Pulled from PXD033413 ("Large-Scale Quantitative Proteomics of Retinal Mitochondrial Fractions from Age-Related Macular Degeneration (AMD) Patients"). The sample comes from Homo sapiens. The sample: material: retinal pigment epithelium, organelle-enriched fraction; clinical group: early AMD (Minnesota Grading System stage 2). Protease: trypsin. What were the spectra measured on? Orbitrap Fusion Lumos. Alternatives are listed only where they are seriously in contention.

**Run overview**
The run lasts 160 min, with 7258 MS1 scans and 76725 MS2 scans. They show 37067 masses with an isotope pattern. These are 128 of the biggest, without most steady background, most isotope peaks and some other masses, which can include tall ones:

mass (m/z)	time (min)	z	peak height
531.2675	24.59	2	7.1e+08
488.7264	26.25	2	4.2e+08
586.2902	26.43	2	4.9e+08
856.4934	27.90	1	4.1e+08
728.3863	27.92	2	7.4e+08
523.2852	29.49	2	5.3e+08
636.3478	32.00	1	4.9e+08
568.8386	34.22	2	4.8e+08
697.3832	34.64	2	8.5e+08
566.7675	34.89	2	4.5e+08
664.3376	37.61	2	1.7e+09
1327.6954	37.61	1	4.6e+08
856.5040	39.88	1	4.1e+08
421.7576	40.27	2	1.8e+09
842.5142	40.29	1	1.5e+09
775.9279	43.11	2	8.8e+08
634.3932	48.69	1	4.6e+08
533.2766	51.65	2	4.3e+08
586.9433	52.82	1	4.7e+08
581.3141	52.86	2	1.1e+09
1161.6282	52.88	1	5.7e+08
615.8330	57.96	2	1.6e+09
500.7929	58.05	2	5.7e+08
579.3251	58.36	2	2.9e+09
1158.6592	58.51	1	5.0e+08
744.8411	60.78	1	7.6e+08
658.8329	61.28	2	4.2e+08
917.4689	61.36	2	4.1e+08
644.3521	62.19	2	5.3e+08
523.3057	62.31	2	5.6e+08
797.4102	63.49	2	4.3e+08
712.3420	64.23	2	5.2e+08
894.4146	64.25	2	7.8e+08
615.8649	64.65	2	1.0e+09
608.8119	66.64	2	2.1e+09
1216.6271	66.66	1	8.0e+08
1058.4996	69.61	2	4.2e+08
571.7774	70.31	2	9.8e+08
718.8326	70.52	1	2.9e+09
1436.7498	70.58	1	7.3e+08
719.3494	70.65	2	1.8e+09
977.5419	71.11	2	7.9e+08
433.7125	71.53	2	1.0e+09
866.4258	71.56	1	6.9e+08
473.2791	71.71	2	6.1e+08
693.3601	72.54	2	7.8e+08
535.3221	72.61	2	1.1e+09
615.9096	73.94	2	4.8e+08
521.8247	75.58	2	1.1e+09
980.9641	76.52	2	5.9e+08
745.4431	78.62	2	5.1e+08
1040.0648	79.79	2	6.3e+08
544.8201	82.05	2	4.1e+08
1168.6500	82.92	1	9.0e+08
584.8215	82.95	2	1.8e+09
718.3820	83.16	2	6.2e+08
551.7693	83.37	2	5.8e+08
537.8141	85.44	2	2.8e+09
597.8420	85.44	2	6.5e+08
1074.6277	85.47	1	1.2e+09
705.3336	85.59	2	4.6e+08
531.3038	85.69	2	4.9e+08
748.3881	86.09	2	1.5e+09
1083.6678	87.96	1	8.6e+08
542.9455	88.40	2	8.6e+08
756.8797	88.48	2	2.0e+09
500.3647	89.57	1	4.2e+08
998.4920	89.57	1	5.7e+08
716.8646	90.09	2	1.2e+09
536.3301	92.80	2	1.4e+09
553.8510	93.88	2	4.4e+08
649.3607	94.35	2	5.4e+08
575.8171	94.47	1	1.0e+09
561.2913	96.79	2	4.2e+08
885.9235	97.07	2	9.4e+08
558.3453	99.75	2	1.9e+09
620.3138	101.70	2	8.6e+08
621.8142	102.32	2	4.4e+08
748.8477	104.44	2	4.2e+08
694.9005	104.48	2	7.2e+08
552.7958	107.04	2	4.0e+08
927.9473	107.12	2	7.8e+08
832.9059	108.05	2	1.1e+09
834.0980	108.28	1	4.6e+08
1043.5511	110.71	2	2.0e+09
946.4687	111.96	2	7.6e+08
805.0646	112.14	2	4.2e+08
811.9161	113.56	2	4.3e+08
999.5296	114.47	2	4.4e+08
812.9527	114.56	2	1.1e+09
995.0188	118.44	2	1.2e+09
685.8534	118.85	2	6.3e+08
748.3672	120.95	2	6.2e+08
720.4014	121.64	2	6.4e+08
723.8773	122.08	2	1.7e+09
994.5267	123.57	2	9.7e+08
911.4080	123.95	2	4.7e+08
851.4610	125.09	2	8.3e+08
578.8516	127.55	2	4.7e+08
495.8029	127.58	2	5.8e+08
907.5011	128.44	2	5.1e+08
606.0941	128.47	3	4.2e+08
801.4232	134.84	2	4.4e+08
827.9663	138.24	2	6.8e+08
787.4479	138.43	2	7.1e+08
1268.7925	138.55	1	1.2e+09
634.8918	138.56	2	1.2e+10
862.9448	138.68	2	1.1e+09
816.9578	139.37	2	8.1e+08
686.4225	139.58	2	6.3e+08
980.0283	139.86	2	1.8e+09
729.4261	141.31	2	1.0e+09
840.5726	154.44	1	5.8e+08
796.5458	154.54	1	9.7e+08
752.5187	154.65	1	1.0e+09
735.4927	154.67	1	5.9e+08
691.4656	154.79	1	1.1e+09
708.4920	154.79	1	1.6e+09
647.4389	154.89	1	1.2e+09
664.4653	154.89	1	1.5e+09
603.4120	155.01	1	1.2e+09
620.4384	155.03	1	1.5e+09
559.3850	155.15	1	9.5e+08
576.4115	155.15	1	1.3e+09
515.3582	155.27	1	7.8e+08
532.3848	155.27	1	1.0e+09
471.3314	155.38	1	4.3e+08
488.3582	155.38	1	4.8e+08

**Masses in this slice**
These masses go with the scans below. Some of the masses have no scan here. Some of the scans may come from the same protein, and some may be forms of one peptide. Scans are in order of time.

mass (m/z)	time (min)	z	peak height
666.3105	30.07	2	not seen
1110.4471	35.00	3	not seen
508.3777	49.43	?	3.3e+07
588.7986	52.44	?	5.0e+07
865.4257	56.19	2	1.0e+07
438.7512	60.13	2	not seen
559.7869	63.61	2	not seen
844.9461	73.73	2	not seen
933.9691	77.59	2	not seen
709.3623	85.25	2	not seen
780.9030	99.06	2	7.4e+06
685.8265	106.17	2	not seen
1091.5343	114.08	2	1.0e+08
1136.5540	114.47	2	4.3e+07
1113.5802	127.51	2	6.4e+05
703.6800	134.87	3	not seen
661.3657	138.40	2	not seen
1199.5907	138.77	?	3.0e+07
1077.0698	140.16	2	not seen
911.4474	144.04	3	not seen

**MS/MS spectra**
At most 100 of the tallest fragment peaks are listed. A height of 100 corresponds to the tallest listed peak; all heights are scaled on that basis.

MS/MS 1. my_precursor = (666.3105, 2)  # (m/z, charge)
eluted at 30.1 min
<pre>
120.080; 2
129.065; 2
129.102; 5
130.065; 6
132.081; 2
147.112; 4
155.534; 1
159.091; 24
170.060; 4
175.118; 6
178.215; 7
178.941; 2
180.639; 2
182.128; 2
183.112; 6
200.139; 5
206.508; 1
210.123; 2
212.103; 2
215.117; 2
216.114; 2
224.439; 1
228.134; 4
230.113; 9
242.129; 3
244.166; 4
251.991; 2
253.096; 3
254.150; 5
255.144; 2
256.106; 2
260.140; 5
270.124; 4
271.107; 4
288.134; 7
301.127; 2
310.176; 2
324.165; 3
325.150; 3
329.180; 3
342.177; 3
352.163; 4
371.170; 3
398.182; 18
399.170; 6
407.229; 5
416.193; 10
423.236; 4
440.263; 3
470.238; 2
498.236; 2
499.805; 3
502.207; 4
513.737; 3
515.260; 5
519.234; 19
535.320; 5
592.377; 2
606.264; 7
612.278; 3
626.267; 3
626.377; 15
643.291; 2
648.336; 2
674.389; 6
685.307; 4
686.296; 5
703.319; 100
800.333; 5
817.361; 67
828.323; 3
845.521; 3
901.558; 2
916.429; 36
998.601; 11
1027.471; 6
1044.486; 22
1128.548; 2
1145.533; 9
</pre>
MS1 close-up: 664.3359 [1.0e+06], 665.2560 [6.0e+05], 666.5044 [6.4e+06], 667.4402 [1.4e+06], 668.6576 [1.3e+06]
Peak assignments: 159.091 is immonium W | 175.118 is y1 | 200.139 is int QV-CO | 212.103 is int NP | 228.134 is int QV | 230.113 is int TQ | 260.140 is a2 | 270.124 is b2-H2O | 288.134 is b2 | 329.180 is int TQV | 342.177 is int QVN | 352.163 is y6(2+) | 398.182 is b3-H2O | 399.170 is b3-NH3 | 416.193 is b3 | 498.236 is b4-NH3 | 502.207 is y4-NH3 | 513.737 is y9-H2O(2+) | 515.260 is b4 | 519.234 is y4 | 606.264 is y5 | 612.278 is b5-NH3 | 685.307 is y6-H2O | 686.296 is y6-NH3 | 703.319 is y6 | 800.333 is y7-NH3 | 817.361 is y7 | 916.429 is y8 | 1044.486 is y9 | 1145.533 is y10
Sequence: WTQVNPSPSC(+57.02)R
Estimated probability: 99%
Protein: Retinal-specific phospholipid-transporting ATPase ABCA4 (ABCA4, P78363)

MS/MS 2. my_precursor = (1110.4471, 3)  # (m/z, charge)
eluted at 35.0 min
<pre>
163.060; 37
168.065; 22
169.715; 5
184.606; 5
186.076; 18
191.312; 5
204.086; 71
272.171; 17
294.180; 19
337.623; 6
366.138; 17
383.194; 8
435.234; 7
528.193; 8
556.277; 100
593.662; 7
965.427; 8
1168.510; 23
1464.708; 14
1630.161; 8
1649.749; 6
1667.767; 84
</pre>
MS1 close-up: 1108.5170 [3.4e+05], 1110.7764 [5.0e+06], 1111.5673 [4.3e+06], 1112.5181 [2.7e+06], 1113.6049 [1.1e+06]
Peak assignments: 168.065 is ox HexNAc-2H2O | 186.076 is ox HexNAc-H2O | 204.086 is ox HexNAc | 272.171 is y2 | 366.138 is ox HexHexNAc | 383.194 is b4-H2O | 435.234 is y3 | 528.193 is ox Hex2HexNAc | 965.427 is y8 | 1464.708 is Y0 | 1667.767 is Y1
Sequence: EASIVGEN(+1864.63)ETYPR
Estimated probability: 90%
Protein: Protein sel-1 homolog 1 (SEL1L, Q9UBV2)

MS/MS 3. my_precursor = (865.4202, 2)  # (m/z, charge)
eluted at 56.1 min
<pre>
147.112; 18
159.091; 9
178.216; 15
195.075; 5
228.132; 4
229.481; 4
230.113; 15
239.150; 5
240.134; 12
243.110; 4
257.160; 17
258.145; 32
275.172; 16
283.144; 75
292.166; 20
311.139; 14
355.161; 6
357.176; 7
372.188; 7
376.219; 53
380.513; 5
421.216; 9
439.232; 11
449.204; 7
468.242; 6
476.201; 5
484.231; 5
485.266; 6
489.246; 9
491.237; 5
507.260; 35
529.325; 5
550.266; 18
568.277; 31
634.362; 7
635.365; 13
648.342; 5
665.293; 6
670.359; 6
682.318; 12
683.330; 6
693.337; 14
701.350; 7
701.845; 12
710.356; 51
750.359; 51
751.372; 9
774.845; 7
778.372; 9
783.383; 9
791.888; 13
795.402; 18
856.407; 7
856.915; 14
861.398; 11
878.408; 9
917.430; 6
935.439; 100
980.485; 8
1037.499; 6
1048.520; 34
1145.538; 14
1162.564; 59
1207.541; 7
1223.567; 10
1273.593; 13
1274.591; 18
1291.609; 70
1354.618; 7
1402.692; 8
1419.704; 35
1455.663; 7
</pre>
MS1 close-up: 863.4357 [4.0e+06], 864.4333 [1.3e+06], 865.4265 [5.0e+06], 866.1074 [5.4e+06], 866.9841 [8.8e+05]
Peak assignments: 147.112 is y1 | 159.091 is immonium W | 228.132 is int NL | 230.113 is int TQ | 243.110 is int GQG | 257.160 is y2-H2O | 258.145 is y2-NH3 | 275.172 is y2 | 283.144 is a2 | 292.166 is int YK | 311.139 is b2 | 357.176 is int ENL | 372.188 is int KEN | 376.219 is y3 | 439.232 is b3 | 489.246 is y4-H2O | 507.260 is y4 | 550.266 is b4-H2O | 568.277 is b4 | 665.293 is b5-NH3 | 682.318 is b5 | 693.337 is y5 | 701.350 is y12-H2O(2+) | 701.845 is y12-NH3(2+) | 710.356 is y12(2+) | 750.359 is y6 | 778.372 is b6-NH3 | 783.383 is y13-NH3(2+) | 791.888 is y13(2+) | 795.402 is b6 | 856.407 is p-H2O(2+) | 856.915 is p-NH3(2+) | 861.398 is y7-NH3 | 878.408 is y7 | 917.430 is y8-H2O | 935.439 is y8 | 980.485 is b8 | 1037.499 is b9 | 1048.520 is y9 | 1145.538 is y10-NH3 | 1162.564 is y10 | 1223.567 is b10 | 1273.593 is y11-H2O | 1274.591 is y11-NH3 | 1291.609 is y11 | 1354.618 is b11 | 1402.692 is y12-NH3 | 1419.704 is y12 | 1455.663 is b12
Sequence: FYKENLGQGWMTQK
Estimated probability: 99%
Protein: Epoxide hydrolase 1 (EPHX1, P07099)

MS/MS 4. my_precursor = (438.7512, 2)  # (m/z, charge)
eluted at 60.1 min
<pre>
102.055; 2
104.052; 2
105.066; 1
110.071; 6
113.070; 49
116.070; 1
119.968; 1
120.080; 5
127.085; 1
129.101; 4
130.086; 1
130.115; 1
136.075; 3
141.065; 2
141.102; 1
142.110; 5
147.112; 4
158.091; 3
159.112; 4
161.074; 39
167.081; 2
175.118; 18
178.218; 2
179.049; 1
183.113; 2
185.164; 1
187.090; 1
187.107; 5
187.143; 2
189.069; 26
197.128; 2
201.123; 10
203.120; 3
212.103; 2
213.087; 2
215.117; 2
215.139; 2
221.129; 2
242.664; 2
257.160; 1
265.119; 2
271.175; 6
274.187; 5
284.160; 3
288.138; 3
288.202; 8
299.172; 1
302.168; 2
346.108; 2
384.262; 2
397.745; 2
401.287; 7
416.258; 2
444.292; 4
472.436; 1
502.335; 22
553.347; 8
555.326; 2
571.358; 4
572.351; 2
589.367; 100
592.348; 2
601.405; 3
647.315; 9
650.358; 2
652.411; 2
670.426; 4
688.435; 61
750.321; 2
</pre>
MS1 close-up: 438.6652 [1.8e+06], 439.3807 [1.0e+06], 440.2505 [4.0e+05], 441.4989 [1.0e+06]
Peak assignments: 104.052 is immonium M | 158.091 is y1-NH3 | 159.112 is int VS-CO | 161.074 is a2 | 175.118 is y1 | 187.107 is int VS | 187.143 is int TL-CO | 189.069 is b2 | 197.128 is int TL-H2O | 215.139 is int TL | 242.664 is y4-H2O(2+) | 271.175 is y2-NH3 | 288.138 is b3 | 288.202 is y2 | 384.262 is y3-NH3 | 401.287 is y3 | 502.335 is y4 | 571.358 is y5-H2O | 589.367 is y5 | 670.426 is y6-H2O | 688.435 is y6
Sequence: GMVSTLLR
Estimated probability: 99%
Protein: Mitochondrial basic amino acids transporter (SLC25A29, Q8N8R3)

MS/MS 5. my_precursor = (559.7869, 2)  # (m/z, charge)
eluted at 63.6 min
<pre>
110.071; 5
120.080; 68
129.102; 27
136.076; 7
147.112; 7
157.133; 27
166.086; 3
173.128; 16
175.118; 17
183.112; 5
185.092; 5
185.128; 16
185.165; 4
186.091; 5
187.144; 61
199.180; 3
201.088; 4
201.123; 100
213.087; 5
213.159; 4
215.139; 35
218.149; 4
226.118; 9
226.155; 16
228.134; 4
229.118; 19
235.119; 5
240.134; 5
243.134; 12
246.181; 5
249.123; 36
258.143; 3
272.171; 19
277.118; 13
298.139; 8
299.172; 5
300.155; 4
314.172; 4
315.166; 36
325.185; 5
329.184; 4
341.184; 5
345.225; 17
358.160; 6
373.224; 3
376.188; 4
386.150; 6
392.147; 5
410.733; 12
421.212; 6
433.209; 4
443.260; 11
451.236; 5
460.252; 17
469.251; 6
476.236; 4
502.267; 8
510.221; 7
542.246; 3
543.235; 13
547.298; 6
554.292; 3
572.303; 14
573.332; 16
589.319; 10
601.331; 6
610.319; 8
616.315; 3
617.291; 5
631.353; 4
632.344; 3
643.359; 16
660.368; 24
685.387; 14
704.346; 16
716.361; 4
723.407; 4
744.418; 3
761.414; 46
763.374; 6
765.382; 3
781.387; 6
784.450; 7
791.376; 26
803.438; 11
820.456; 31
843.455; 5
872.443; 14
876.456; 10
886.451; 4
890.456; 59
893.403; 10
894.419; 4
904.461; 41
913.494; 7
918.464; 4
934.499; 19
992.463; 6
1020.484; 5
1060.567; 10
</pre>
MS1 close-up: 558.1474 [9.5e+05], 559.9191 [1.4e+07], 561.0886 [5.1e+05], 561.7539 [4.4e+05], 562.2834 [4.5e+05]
Peak assignments: 175.118 is y1 | 201.123 is a2 | 229.118 is b2 | 300.155 is int LDA | 345.225 is y3 | 358.160 is b3 | 460.252 is y4 | 502.267 is y9(2+) | 573.332 is y5 | 660.368 is y6 | 761.414 is y7 | 872.443 is y8-H2O | 890.456 is y8
Sequence: DIETSLDAVR
Estimated probability: 99%
Protein: Retinal-specific phospholipid-transporting ATPase ABCA4 (ABCA4, P78363)
Looks chimeric with: FEDPKFEVIEKPQA (3+), giving 277.118 is b2 | 315.166 is y3 | 392.147 is b3 | 443.260 is y4 | 572.303 is y5 | 617.291 is b5 | 685.387 is y6 | 784.450 is y7 | 893.403 is b7 | 913.494 is y8 | 1060.567 is y9

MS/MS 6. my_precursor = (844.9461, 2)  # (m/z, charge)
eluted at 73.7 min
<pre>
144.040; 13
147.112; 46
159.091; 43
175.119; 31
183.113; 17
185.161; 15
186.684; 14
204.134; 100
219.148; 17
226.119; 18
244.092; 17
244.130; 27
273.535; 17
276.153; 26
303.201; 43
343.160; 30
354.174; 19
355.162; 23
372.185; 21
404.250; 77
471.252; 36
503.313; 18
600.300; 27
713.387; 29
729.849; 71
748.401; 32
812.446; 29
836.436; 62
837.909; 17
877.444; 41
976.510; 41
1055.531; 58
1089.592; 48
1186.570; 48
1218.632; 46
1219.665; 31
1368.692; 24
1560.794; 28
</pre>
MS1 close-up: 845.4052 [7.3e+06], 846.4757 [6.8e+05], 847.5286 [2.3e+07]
Peak assignments: 147.112 is y1 | 204.134 is y2 | 226.119 is b2-H2O | 244.092 is int DQ | 244.130 is b2 | 303.201 is y3 | 343.160 is int DQV | 354.174 is b3-H2O | 355.162 is b3-NH3 | 372.185 is b3 | 404.250 is y4 | 471.252 is b4 | 503.313 is y5 | 600.300 is b5 | 713.387 is b6 | 748.401 is y7 | 812.446 is b7 | 836.436 is p-NH3(2+) | 877.444 is y8 | 976.510 is y9 | 1055.531 is b9 | 1089.592 is y10 | 1186.570 is b10 | 1218.632 is y11 | 1368.692 is b12-H2O | 1560.794 is y14
Sequence: KDQVELVENMVTVGK
Estimated probability: 99%
Protein: Adenosine 5'-monophosphoramidase HINT3 (HINT3, Q9NQE9)

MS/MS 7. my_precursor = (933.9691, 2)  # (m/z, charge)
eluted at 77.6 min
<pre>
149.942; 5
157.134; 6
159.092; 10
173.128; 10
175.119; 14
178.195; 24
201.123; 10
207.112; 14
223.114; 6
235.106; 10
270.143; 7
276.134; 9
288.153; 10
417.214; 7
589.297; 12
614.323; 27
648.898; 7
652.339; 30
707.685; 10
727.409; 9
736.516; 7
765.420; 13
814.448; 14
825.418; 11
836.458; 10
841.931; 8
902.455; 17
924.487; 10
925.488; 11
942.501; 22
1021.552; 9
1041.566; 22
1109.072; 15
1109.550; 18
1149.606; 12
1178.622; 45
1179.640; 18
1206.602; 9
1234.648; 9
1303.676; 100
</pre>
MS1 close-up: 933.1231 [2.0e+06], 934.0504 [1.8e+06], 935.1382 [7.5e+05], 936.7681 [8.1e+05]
Peak assignments: 173.128 is a2 | 175.119 is y1 | 201.123 is b2 | 270.143 is b3-H2O | 288.153 is b3 | 417.214 is b4-H2O | 652.339 is y14(2+) | 765.420 is y7 | 836.458 is y8 | 1021.552 is y10 | 1149.606 is y12 | 1206.602 is y13 | 1303.676 is y14
Sequence: TVSFEPGGANAAGSALVYR
Estimated probability: 99%
Protein: Carbohydrate sulfotransferase 3 (CHST3, Q7LGC8)
Looks chimeric with: AIFQEVHVQSLPQVDR (2+), giving 589.297 is b5 | 614.323 is y5 | 727.409 is y6 | 825.418 is b7 | 924.487 is b8 | 942.501 is y8 | 1041.566 is y9 | 1178.622 is y10

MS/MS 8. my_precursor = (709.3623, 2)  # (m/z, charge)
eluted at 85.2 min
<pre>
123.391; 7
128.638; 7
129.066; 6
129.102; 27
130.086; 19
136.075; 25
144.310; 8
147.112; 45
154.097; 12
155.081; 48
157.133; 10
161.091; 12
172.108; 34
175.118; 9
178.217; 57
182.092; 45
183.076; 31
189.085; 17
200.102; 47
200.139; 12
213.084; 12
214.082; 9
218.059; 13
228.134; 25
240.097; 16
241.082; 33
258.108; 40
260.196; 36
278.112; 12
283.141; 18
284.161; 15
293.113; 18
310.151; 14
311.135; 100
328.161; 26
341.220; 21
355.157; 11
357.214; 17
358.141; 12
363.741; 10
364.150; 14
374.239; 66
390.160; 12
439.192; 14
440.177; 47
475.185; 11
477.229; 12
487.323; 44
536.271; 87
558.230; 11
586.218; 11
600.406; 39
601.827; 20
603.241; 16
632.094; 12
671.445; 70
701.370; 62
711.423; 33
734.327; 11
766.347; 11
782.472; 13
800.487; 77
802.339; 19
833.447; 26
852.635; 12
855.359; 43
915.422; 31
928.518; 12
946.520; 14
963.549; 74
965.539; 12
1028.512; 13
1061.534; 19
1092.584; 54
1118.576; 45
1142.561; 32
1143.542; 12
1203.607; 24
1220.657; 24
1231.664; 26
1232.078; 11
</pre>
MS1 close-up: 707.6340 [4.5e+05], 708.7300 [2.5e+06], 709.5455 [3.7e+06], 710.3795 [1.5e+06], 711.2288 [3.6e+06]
Peak assignments: no ion series assigned
Sequence: unidentified

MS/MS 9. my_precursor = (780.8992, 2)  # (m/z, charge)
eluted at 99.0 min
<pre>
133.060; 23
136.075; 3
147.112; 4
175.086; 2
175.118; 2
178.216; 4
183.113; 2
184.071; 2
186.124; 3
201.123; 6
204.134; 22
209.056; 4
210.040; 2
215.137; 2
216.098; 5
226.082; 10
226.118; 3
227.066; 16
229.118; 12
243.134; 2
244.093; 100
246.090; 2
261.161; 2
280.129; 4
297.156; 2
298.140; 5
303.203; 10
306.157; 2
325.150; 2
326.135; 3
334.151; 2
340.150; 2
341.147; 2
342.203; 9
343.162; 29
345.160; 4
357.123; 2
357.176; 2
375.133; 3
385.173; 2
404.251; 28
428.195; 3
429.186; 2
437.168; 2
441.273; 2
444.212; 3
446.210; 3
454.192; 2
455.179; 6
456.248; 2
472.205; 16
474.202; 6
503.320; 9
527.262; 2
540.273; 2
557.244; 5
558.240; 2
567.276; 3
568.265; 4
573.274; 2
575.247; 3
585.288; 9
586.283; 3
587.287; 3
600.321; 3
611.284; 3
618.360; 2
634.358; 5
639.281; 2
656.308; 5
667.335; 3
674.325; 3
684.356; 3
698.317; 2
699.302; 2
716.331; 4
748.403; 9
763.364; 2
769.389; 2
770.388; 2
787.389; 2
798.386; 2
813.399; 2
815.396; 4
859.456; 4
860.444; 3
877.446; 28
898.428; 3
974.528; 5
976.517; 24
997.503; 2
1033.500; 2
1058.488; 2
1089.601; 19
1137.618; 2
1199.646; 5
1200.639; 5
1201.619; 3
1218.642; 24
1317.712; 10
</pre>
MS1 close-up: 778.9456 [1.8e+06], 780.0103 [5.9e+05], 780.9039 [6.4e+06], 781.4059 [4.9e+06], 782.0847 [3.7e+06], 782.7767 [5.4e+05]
Compared with scan 6, the neutral mass is about 128.09 Da lighter. Recurring here: scan 6's y3, y4, y5, y7, y8, y9, y10 and y11. Shifted by that mass: scan 6's b3 to 244.093 (b2 here), b4 to 343.162 (b3 here), b5 to 472.205 (b4 here), b6 to 585.288 (b5 here), b7 to 684.356 (b6 here).
Peak assignments: 147.112 is y1 | 183.113 is int VT-H2O | 186.124 is y2-H2O | 201.123 is int VT | 204.134 is y2 | 215.137 is int EL-CO | 216.098 is a2 | 226.082 is b2-H2O | 227.066 is b2-NH3 | 229.118 is int VE | 243.134 is int EL | 244.093 is b2 | 246.090 is int NM | 303.203 is y3 | 325.150 is b3-H2O | 326.135 is b3-NH3 | 342.203 is int VEL | 343.162 is b3 | 345.160 is int NMV | 357.123 is int ENM-H2O | 357.176 is int QVE | 375.133 is int ENM | 404.251 is y4 | 441.273 is int VELV | 444.212 is a4 | 446.210 is int NMVT | 454.192 is b4-H2O | 455.179 is b4-NH3 | 456.248 is int LVEN | 472.205 is b4 | 474.202 is int VENM | 503.320 is y5 | 567.276 is b5-H2O | 568.265 is b5-NH3 | 585.288 is b5 | 634.358 is y6 | 667.335 is b6-NH3 | 684.356 is b6 | 748.403 is y7 | 813.399 is b7 | 877.446 is y8 | 976.517 is y9 | 1058.488 is b9 | 1089.601 is y10 | 1200.639 is y11-H2O | 1201.619 is y11-NH3 | 1218.642 is y11 | 1317.712 is y12
Sequence: DQVELVENMVTVGK
Estimated probability: 99%
Protein: Adenosine 5'-monophosphoramidase HINT3 (HINT3, Q9NQE9)

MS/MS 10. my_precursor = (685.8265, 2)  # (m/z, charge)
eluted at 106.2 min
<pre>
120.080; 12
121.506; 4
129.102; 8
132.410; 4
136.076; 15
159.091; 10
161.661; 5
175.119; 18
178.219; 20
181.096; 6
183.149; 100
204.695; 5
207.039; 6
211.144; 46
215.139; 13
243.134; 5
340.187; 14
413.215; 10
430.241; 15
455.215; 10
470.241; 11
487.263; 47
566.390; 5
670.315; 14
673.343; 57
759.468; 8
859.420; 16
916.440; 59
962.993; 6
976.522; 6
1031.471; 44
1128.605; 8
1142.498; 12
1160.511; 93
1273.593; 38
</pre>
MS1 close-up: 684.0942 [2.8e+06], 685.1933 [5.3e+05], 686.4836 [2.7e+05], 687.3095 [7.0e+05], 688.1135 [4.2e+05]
Peak assignments: 159.091 is immonium W | 175.119 is y1 | 183.149 is a2 | 211.144 is b2 | 215.139 is int LE-CO | 243.134 is int LE | 340.187 is b3 | 413.215 is y4-NH3 | 430.241 is y4 | 455.215 is b4 | 470.241 is y5-NH3 | 487.263 is y5 | 673.343 is y6 | 859.420 is y7 | 916.440 is y8 | 1031.471 is y9 | 1142.498 is y10-H2O | 1160.511 is y10 | 1273.593 is y11
Sequence: PLEDGWWGPGTR
Estimated probability: 99%
Protein: Epoxide hydrolase 1 (EPHX1, P07099)

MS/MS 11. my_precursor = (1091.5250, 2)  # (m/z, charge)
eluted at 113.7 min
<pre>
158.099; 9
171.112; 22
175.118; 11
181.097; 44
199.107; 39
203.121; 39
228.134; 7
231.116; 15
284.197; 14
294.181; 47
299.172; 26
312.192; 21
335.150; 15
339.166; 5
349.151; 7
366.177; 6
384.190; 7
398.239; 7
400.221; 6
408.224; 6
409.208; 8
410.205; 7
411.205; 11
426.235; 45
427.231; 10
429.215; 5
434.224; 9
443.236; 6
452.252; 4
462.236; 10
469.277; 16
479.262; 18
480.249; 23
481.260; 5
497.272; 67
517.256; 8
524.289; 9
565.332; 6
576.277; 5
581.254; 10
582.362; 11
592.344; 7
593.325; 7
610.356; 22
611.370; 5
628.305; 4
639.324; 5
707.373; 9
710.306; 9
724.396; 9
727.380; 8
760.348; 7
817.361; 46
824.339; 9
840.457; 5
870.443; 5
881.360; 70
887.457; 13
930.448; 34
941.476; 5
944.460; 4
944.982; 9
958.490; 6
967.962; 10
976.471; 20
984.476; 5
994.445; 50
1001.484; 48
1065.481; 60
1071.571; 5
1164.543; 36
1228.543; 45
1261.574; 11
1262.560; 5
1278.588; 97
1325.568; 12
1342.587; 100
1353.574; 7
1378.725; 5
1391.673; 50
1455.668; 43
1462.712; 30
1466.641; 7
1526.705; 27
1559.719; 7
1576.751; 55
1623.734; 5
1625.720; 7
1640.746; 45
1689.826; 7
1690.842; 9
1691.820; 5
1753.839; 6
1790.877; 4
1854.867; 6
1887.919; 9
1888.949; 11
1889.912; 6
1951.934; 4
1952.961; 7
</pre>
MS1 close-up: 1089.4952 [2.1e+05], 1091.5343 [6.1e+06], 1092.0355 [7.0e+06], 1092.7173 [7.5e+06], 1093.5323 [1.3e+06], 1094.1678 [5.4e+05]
Peak assignments: 175.118 is y1 | 203.121 is a2 | 231.116 is b2 | 294.181 is int PTI-H2O | 299.172 is int INA | 312.192 is int PTI | 335.150 is y2 | 349.151 is int NYA | 400.221 is int TINA | 411.205 is b4-H2O | 426.235 is int PTIN | 429.215 is b4 | 462.236 is int AINY | 497.272 is int PTINA | 517.256 is y4-CH4SO | 524.289 is b5-H2O | 581.254 is y4 | 610.356 is int PTINAI | 639.324 is b6-NH3 | 727.380 is b7 | 817.361 is y7-CH4SO | 824.339 is y6 | 840.457 is b8 | 881.360 is y7 | 930.448 is y8-CH4SO | 967.962 is y17-NH3(2+) | 976.471 is y17(2+) | 994.445 is y8 | 1001.484 is y9-CH4SO | 1065.481 is y9 | 1164.543 is y10-CH4SO | 1228.543 is y10 | 1278.588 is y11-CH4SO | 1325.568 is y11-NH3 | 1342.587 is y11 | 1391.673 is y12-CH4SO | 1455.668 is y12 | 1462.712 is y13-CH4SO | 1526.705 is y13 | 1576.751 is y14-CH4SO | 1623.734 is y14-NH3 | 1640.746 is y14 | 1689.826 is y15-CH4SO | 1690.842 is y15-CH4SO iso1 | 1753.839 is y15 | 1790.877 is y16-CH4SO | 1854.867 is y16 | 1951.934 is y17
Sequence: MVPTINAINYALGNEM(+15.99)VC(+57.02)R
Estimated probability: 99%
Protein: RPE-retinal G protein-coupled receptor (RGR, P47804)

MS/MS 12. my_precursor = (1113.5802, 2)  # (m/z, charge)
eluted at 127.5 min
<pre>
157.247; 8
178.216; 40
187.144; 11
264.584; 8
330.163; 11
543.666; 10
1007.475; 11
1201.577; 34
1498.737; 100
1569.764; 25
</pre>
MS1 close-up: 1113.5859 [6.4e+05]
Peak assignments: 187.144 is a2 | 330.163 is int LSE | 1201.577 is y9 | 1498.737 is y12 | 1569.764 is y13
Sequence: TILSELAPSLPSYHNLEWR
Estimated probability: 60%
Also possible: anything else (prob. 40%)
Protein: COMM domain-containing protein 2 (COMMD2, Q86X83), if the peptide is right

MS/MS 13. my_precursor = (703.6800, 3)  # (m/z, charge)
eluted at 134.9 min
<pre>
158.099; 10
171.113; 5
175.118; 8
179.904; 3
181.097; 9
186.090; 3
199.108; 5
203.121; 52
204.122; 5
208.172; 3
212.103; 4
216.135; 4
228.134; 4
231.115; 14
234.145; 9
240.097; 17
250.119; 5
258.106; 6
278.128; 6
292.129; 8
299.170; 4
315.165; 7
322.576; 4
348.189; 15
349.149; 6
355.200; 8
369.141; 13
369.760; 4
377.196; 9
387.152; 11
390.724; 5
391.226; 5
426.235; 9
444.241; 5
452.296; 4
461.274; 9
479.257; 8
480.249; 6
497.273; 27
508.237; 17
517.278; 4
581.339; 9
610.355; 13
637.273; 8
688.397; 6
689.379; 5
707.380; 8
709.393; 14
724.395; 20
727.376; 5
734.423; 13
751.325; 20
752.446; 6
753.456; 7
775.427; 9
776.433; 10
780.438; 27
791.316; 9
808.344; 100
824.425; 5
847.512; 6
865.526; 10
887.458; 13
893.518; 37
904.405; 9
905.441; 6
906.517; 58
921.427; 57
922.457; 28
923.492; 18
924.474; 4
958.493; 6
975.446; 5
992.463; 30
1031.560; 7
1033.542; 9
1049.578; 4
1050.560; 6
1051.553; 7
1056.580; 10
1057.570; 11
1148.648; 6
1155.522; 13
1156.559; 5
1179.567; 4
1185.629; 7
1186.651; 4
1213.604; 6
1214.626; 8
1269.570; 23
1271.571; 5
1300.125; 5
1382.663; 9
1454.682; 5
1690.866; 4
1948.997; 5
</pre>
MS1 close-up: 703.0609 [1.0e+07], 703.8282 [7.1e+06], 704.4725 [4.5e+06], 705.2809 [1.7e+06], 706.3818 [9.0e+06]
Relative to scan 11, this peptide measures about 73.02 Da lighter. The peaks in common include scan 11's b2, b7 and y1. Moved by the same mass: scan 11's y4 to 508.237, y6 to 751.325, y7 to 808.344, y8 to 921.427, y9 to 992.463.
Peak assignments: 175.118 is y1 | 203.121 is a2 | 204.122 is a2 iso1 | 231.115 is b2 | 278.128 is y2 | 299.170 is int INA | 348.189 is int YAL | 349.149 is int NYA | 377.196 is y3 | 426.235 is int PTIN | 497.273 is int PTINA | 508.237 is y4 | 610.355 is int PTINAI | 637.273 is y5 | 727.376 is b7 | 751.325 is y6 | 791.316 is y7-NH3 | 808.344 is y7 | 904.405 is y8-NH3 | 921.427 is y8 | 975.446 is y9-NH3 | 992.463 is y9 | 1155.522 is y10 | 1269.570 is y11 | 1382.663 is y12
Sequence: MVPTINAINYALGNEMVCR
Estimated probability: 99%
Protein: RPE-retinal G protein-coupled receptor (RGR, P47804)

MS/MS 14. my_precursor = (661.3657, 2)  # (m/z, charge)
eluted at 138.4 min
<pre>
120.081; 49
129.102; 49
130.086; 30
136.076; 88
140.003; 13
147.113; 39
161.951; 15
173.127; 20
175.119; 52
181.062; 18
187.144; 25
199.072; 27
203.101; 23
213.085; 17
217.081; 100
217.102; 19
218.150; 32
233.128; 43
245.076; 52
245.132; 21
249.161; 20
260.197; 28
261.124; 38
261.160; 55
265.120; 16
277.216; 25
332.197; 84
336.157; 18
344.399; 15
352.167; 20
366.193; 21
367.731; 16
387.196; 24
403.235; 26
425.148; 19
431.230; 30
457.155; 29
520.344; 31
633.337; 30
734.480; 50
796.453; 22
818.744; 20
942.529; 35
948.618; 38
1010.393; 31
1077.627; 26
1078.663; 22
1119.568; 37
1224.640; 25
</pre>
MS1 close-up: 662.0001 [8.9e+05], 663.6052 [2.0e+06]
Peak assignments: 120.081 is immonium F | 129.102 is y1-H2O | 130.086 is y1-NH3 | 147.113 is y1 | 217.081 is a2 | 245.076 is b2 | 260.197 is y2 | 457.155 is b4-H2O | 520.344 is y4 | 734.480 is y6 | 948.618 is y8
Sequence: DEETLTLFLIK
Estimated probability: 99%
Protein: Retinal-specific phospholipid-transporting ATPase ABCA4 (ABCA4, P78363)

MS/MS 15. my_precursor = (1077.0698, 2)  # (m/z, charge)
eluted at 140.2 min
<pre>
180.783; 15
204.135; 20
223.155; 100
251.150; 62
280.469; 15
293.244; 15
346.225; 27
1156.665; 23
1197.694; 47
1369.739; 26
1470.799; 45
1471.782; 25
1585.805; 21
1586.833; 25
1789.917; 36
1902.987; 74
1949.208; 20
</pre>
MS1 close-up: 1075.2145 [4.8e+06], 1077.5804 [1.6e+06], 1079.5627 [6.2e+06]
Peak assignments: 223.155 is a2 | 251.150 is b2 | 346.225 is b3-H2O | 1197.694 is y11 | 1369.739 is y13 | 1470.799 is y14 | 1585.805 is y15 | 1789.917 is y17 | 1902.987 is y18
Sequence: HILGFDTGDAVLNEAAQILR
Estimated probability: 90%
Protein: RNA transcription, translation and transport factor protein (RTRAF, Q9Y224)

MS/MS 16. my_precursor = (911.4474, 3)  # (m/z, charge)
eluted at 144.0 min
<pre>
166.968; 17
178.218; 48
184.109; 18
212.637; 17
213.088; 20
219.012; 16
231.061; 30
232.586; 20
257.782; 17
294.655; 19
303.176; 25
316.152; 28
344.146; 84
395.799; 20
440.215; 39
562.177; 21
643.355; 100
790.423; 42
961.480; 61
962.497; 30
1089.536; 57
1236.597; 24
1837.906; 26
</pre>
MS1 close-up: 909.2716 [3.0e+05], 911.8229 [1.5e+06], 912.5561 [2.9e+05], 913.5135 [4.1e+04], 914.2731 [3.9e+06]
Peak assignments: 213.088 is int PD | 231.061 is b2 | 303.176 is y2 | 316.152 is a3 | 344.146 is b3 | 440.215 is int PDLN | 643.355 is y6 | 790.423 is y7 | 961.480 is y9 | 1089.536 is y10 | 1236.597 is y11
Sequence: DDLLPDLNPVEQFFQGNFPGSVQR
Estimated probability: 90%
Protein: Retinal-specific phospholipid-transporting ATPase ABCA4 (ABCA4, P78363)

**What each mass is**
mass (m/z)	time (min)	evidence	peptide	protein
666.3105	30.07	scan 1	WTQVNPSPSC(+57.02)R	ABCA4
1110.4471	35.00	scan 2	EASIVGEN(+1864.63)ETYPR	SEL1L
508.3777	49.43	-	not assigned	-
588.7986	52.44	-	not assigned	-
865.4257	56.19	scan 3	FYKENLGQGWMTQK	EPHX1
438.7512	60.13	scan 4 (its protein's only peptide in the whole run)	GMVSTLLR	SLC25A29 (rests on one peptide)
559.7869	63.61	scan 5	DIETSLDAVR	ABCA4
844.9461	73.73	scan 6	KDQVELVENMVTVGK	HINT3
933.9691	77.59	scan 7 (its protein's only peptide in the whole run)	TVSFEPGGANAAGSALVYR	CHST3 (rests on one peptide)
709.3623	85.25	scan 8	not assigned	-
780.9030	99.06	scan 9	DQVELVENMVTVGK	HINT3
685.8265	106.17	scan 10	PLEDGWWGPGTR	EPHX1
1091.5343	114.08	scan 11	MVPTINAINYALGNEM(+15.99)VC(+57.02)R	RGR
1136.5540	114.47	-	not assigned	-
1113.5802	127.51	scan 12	TILSELAPSLPSYHNLEWR (uncertain)	COMMD2, if the peptide is right
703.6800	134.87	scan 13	MVPTINAINYALGNEMVCR	RGR
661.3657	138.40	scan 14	DEETLTLFLIK	ABCA4
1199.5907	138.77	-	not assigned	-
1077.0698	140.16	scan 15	HILGFDTGDAVLNEAAQILR	RTRAF
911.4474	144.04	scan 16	DDLLPDLNPVEQFFQGNFPGSVQR	ABCA4

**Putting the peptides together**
- Scans 1, 5, 14 and 16: 4 peptides of Retinal-specific phospholipid-transporting ATPase ABCA4 (ABCA4, P78363). These scans cover residues 159-169, 993-1002, 1479-1489 and 2176-2199 of its 2273 residues.
- Scans 3 and 10: 2 peptides of Epoxide hydrolase 1 (EPHX1, P07099). These scans cover residues 28-39 and 373-386 of its 455 residues.
- Scans 6 and 9: 2 peptides of Adenosine 5'-monophosphoramidase HINT3 (HINT3, Q9NQE9). These scans cover residues 101-115 of its 182 residues.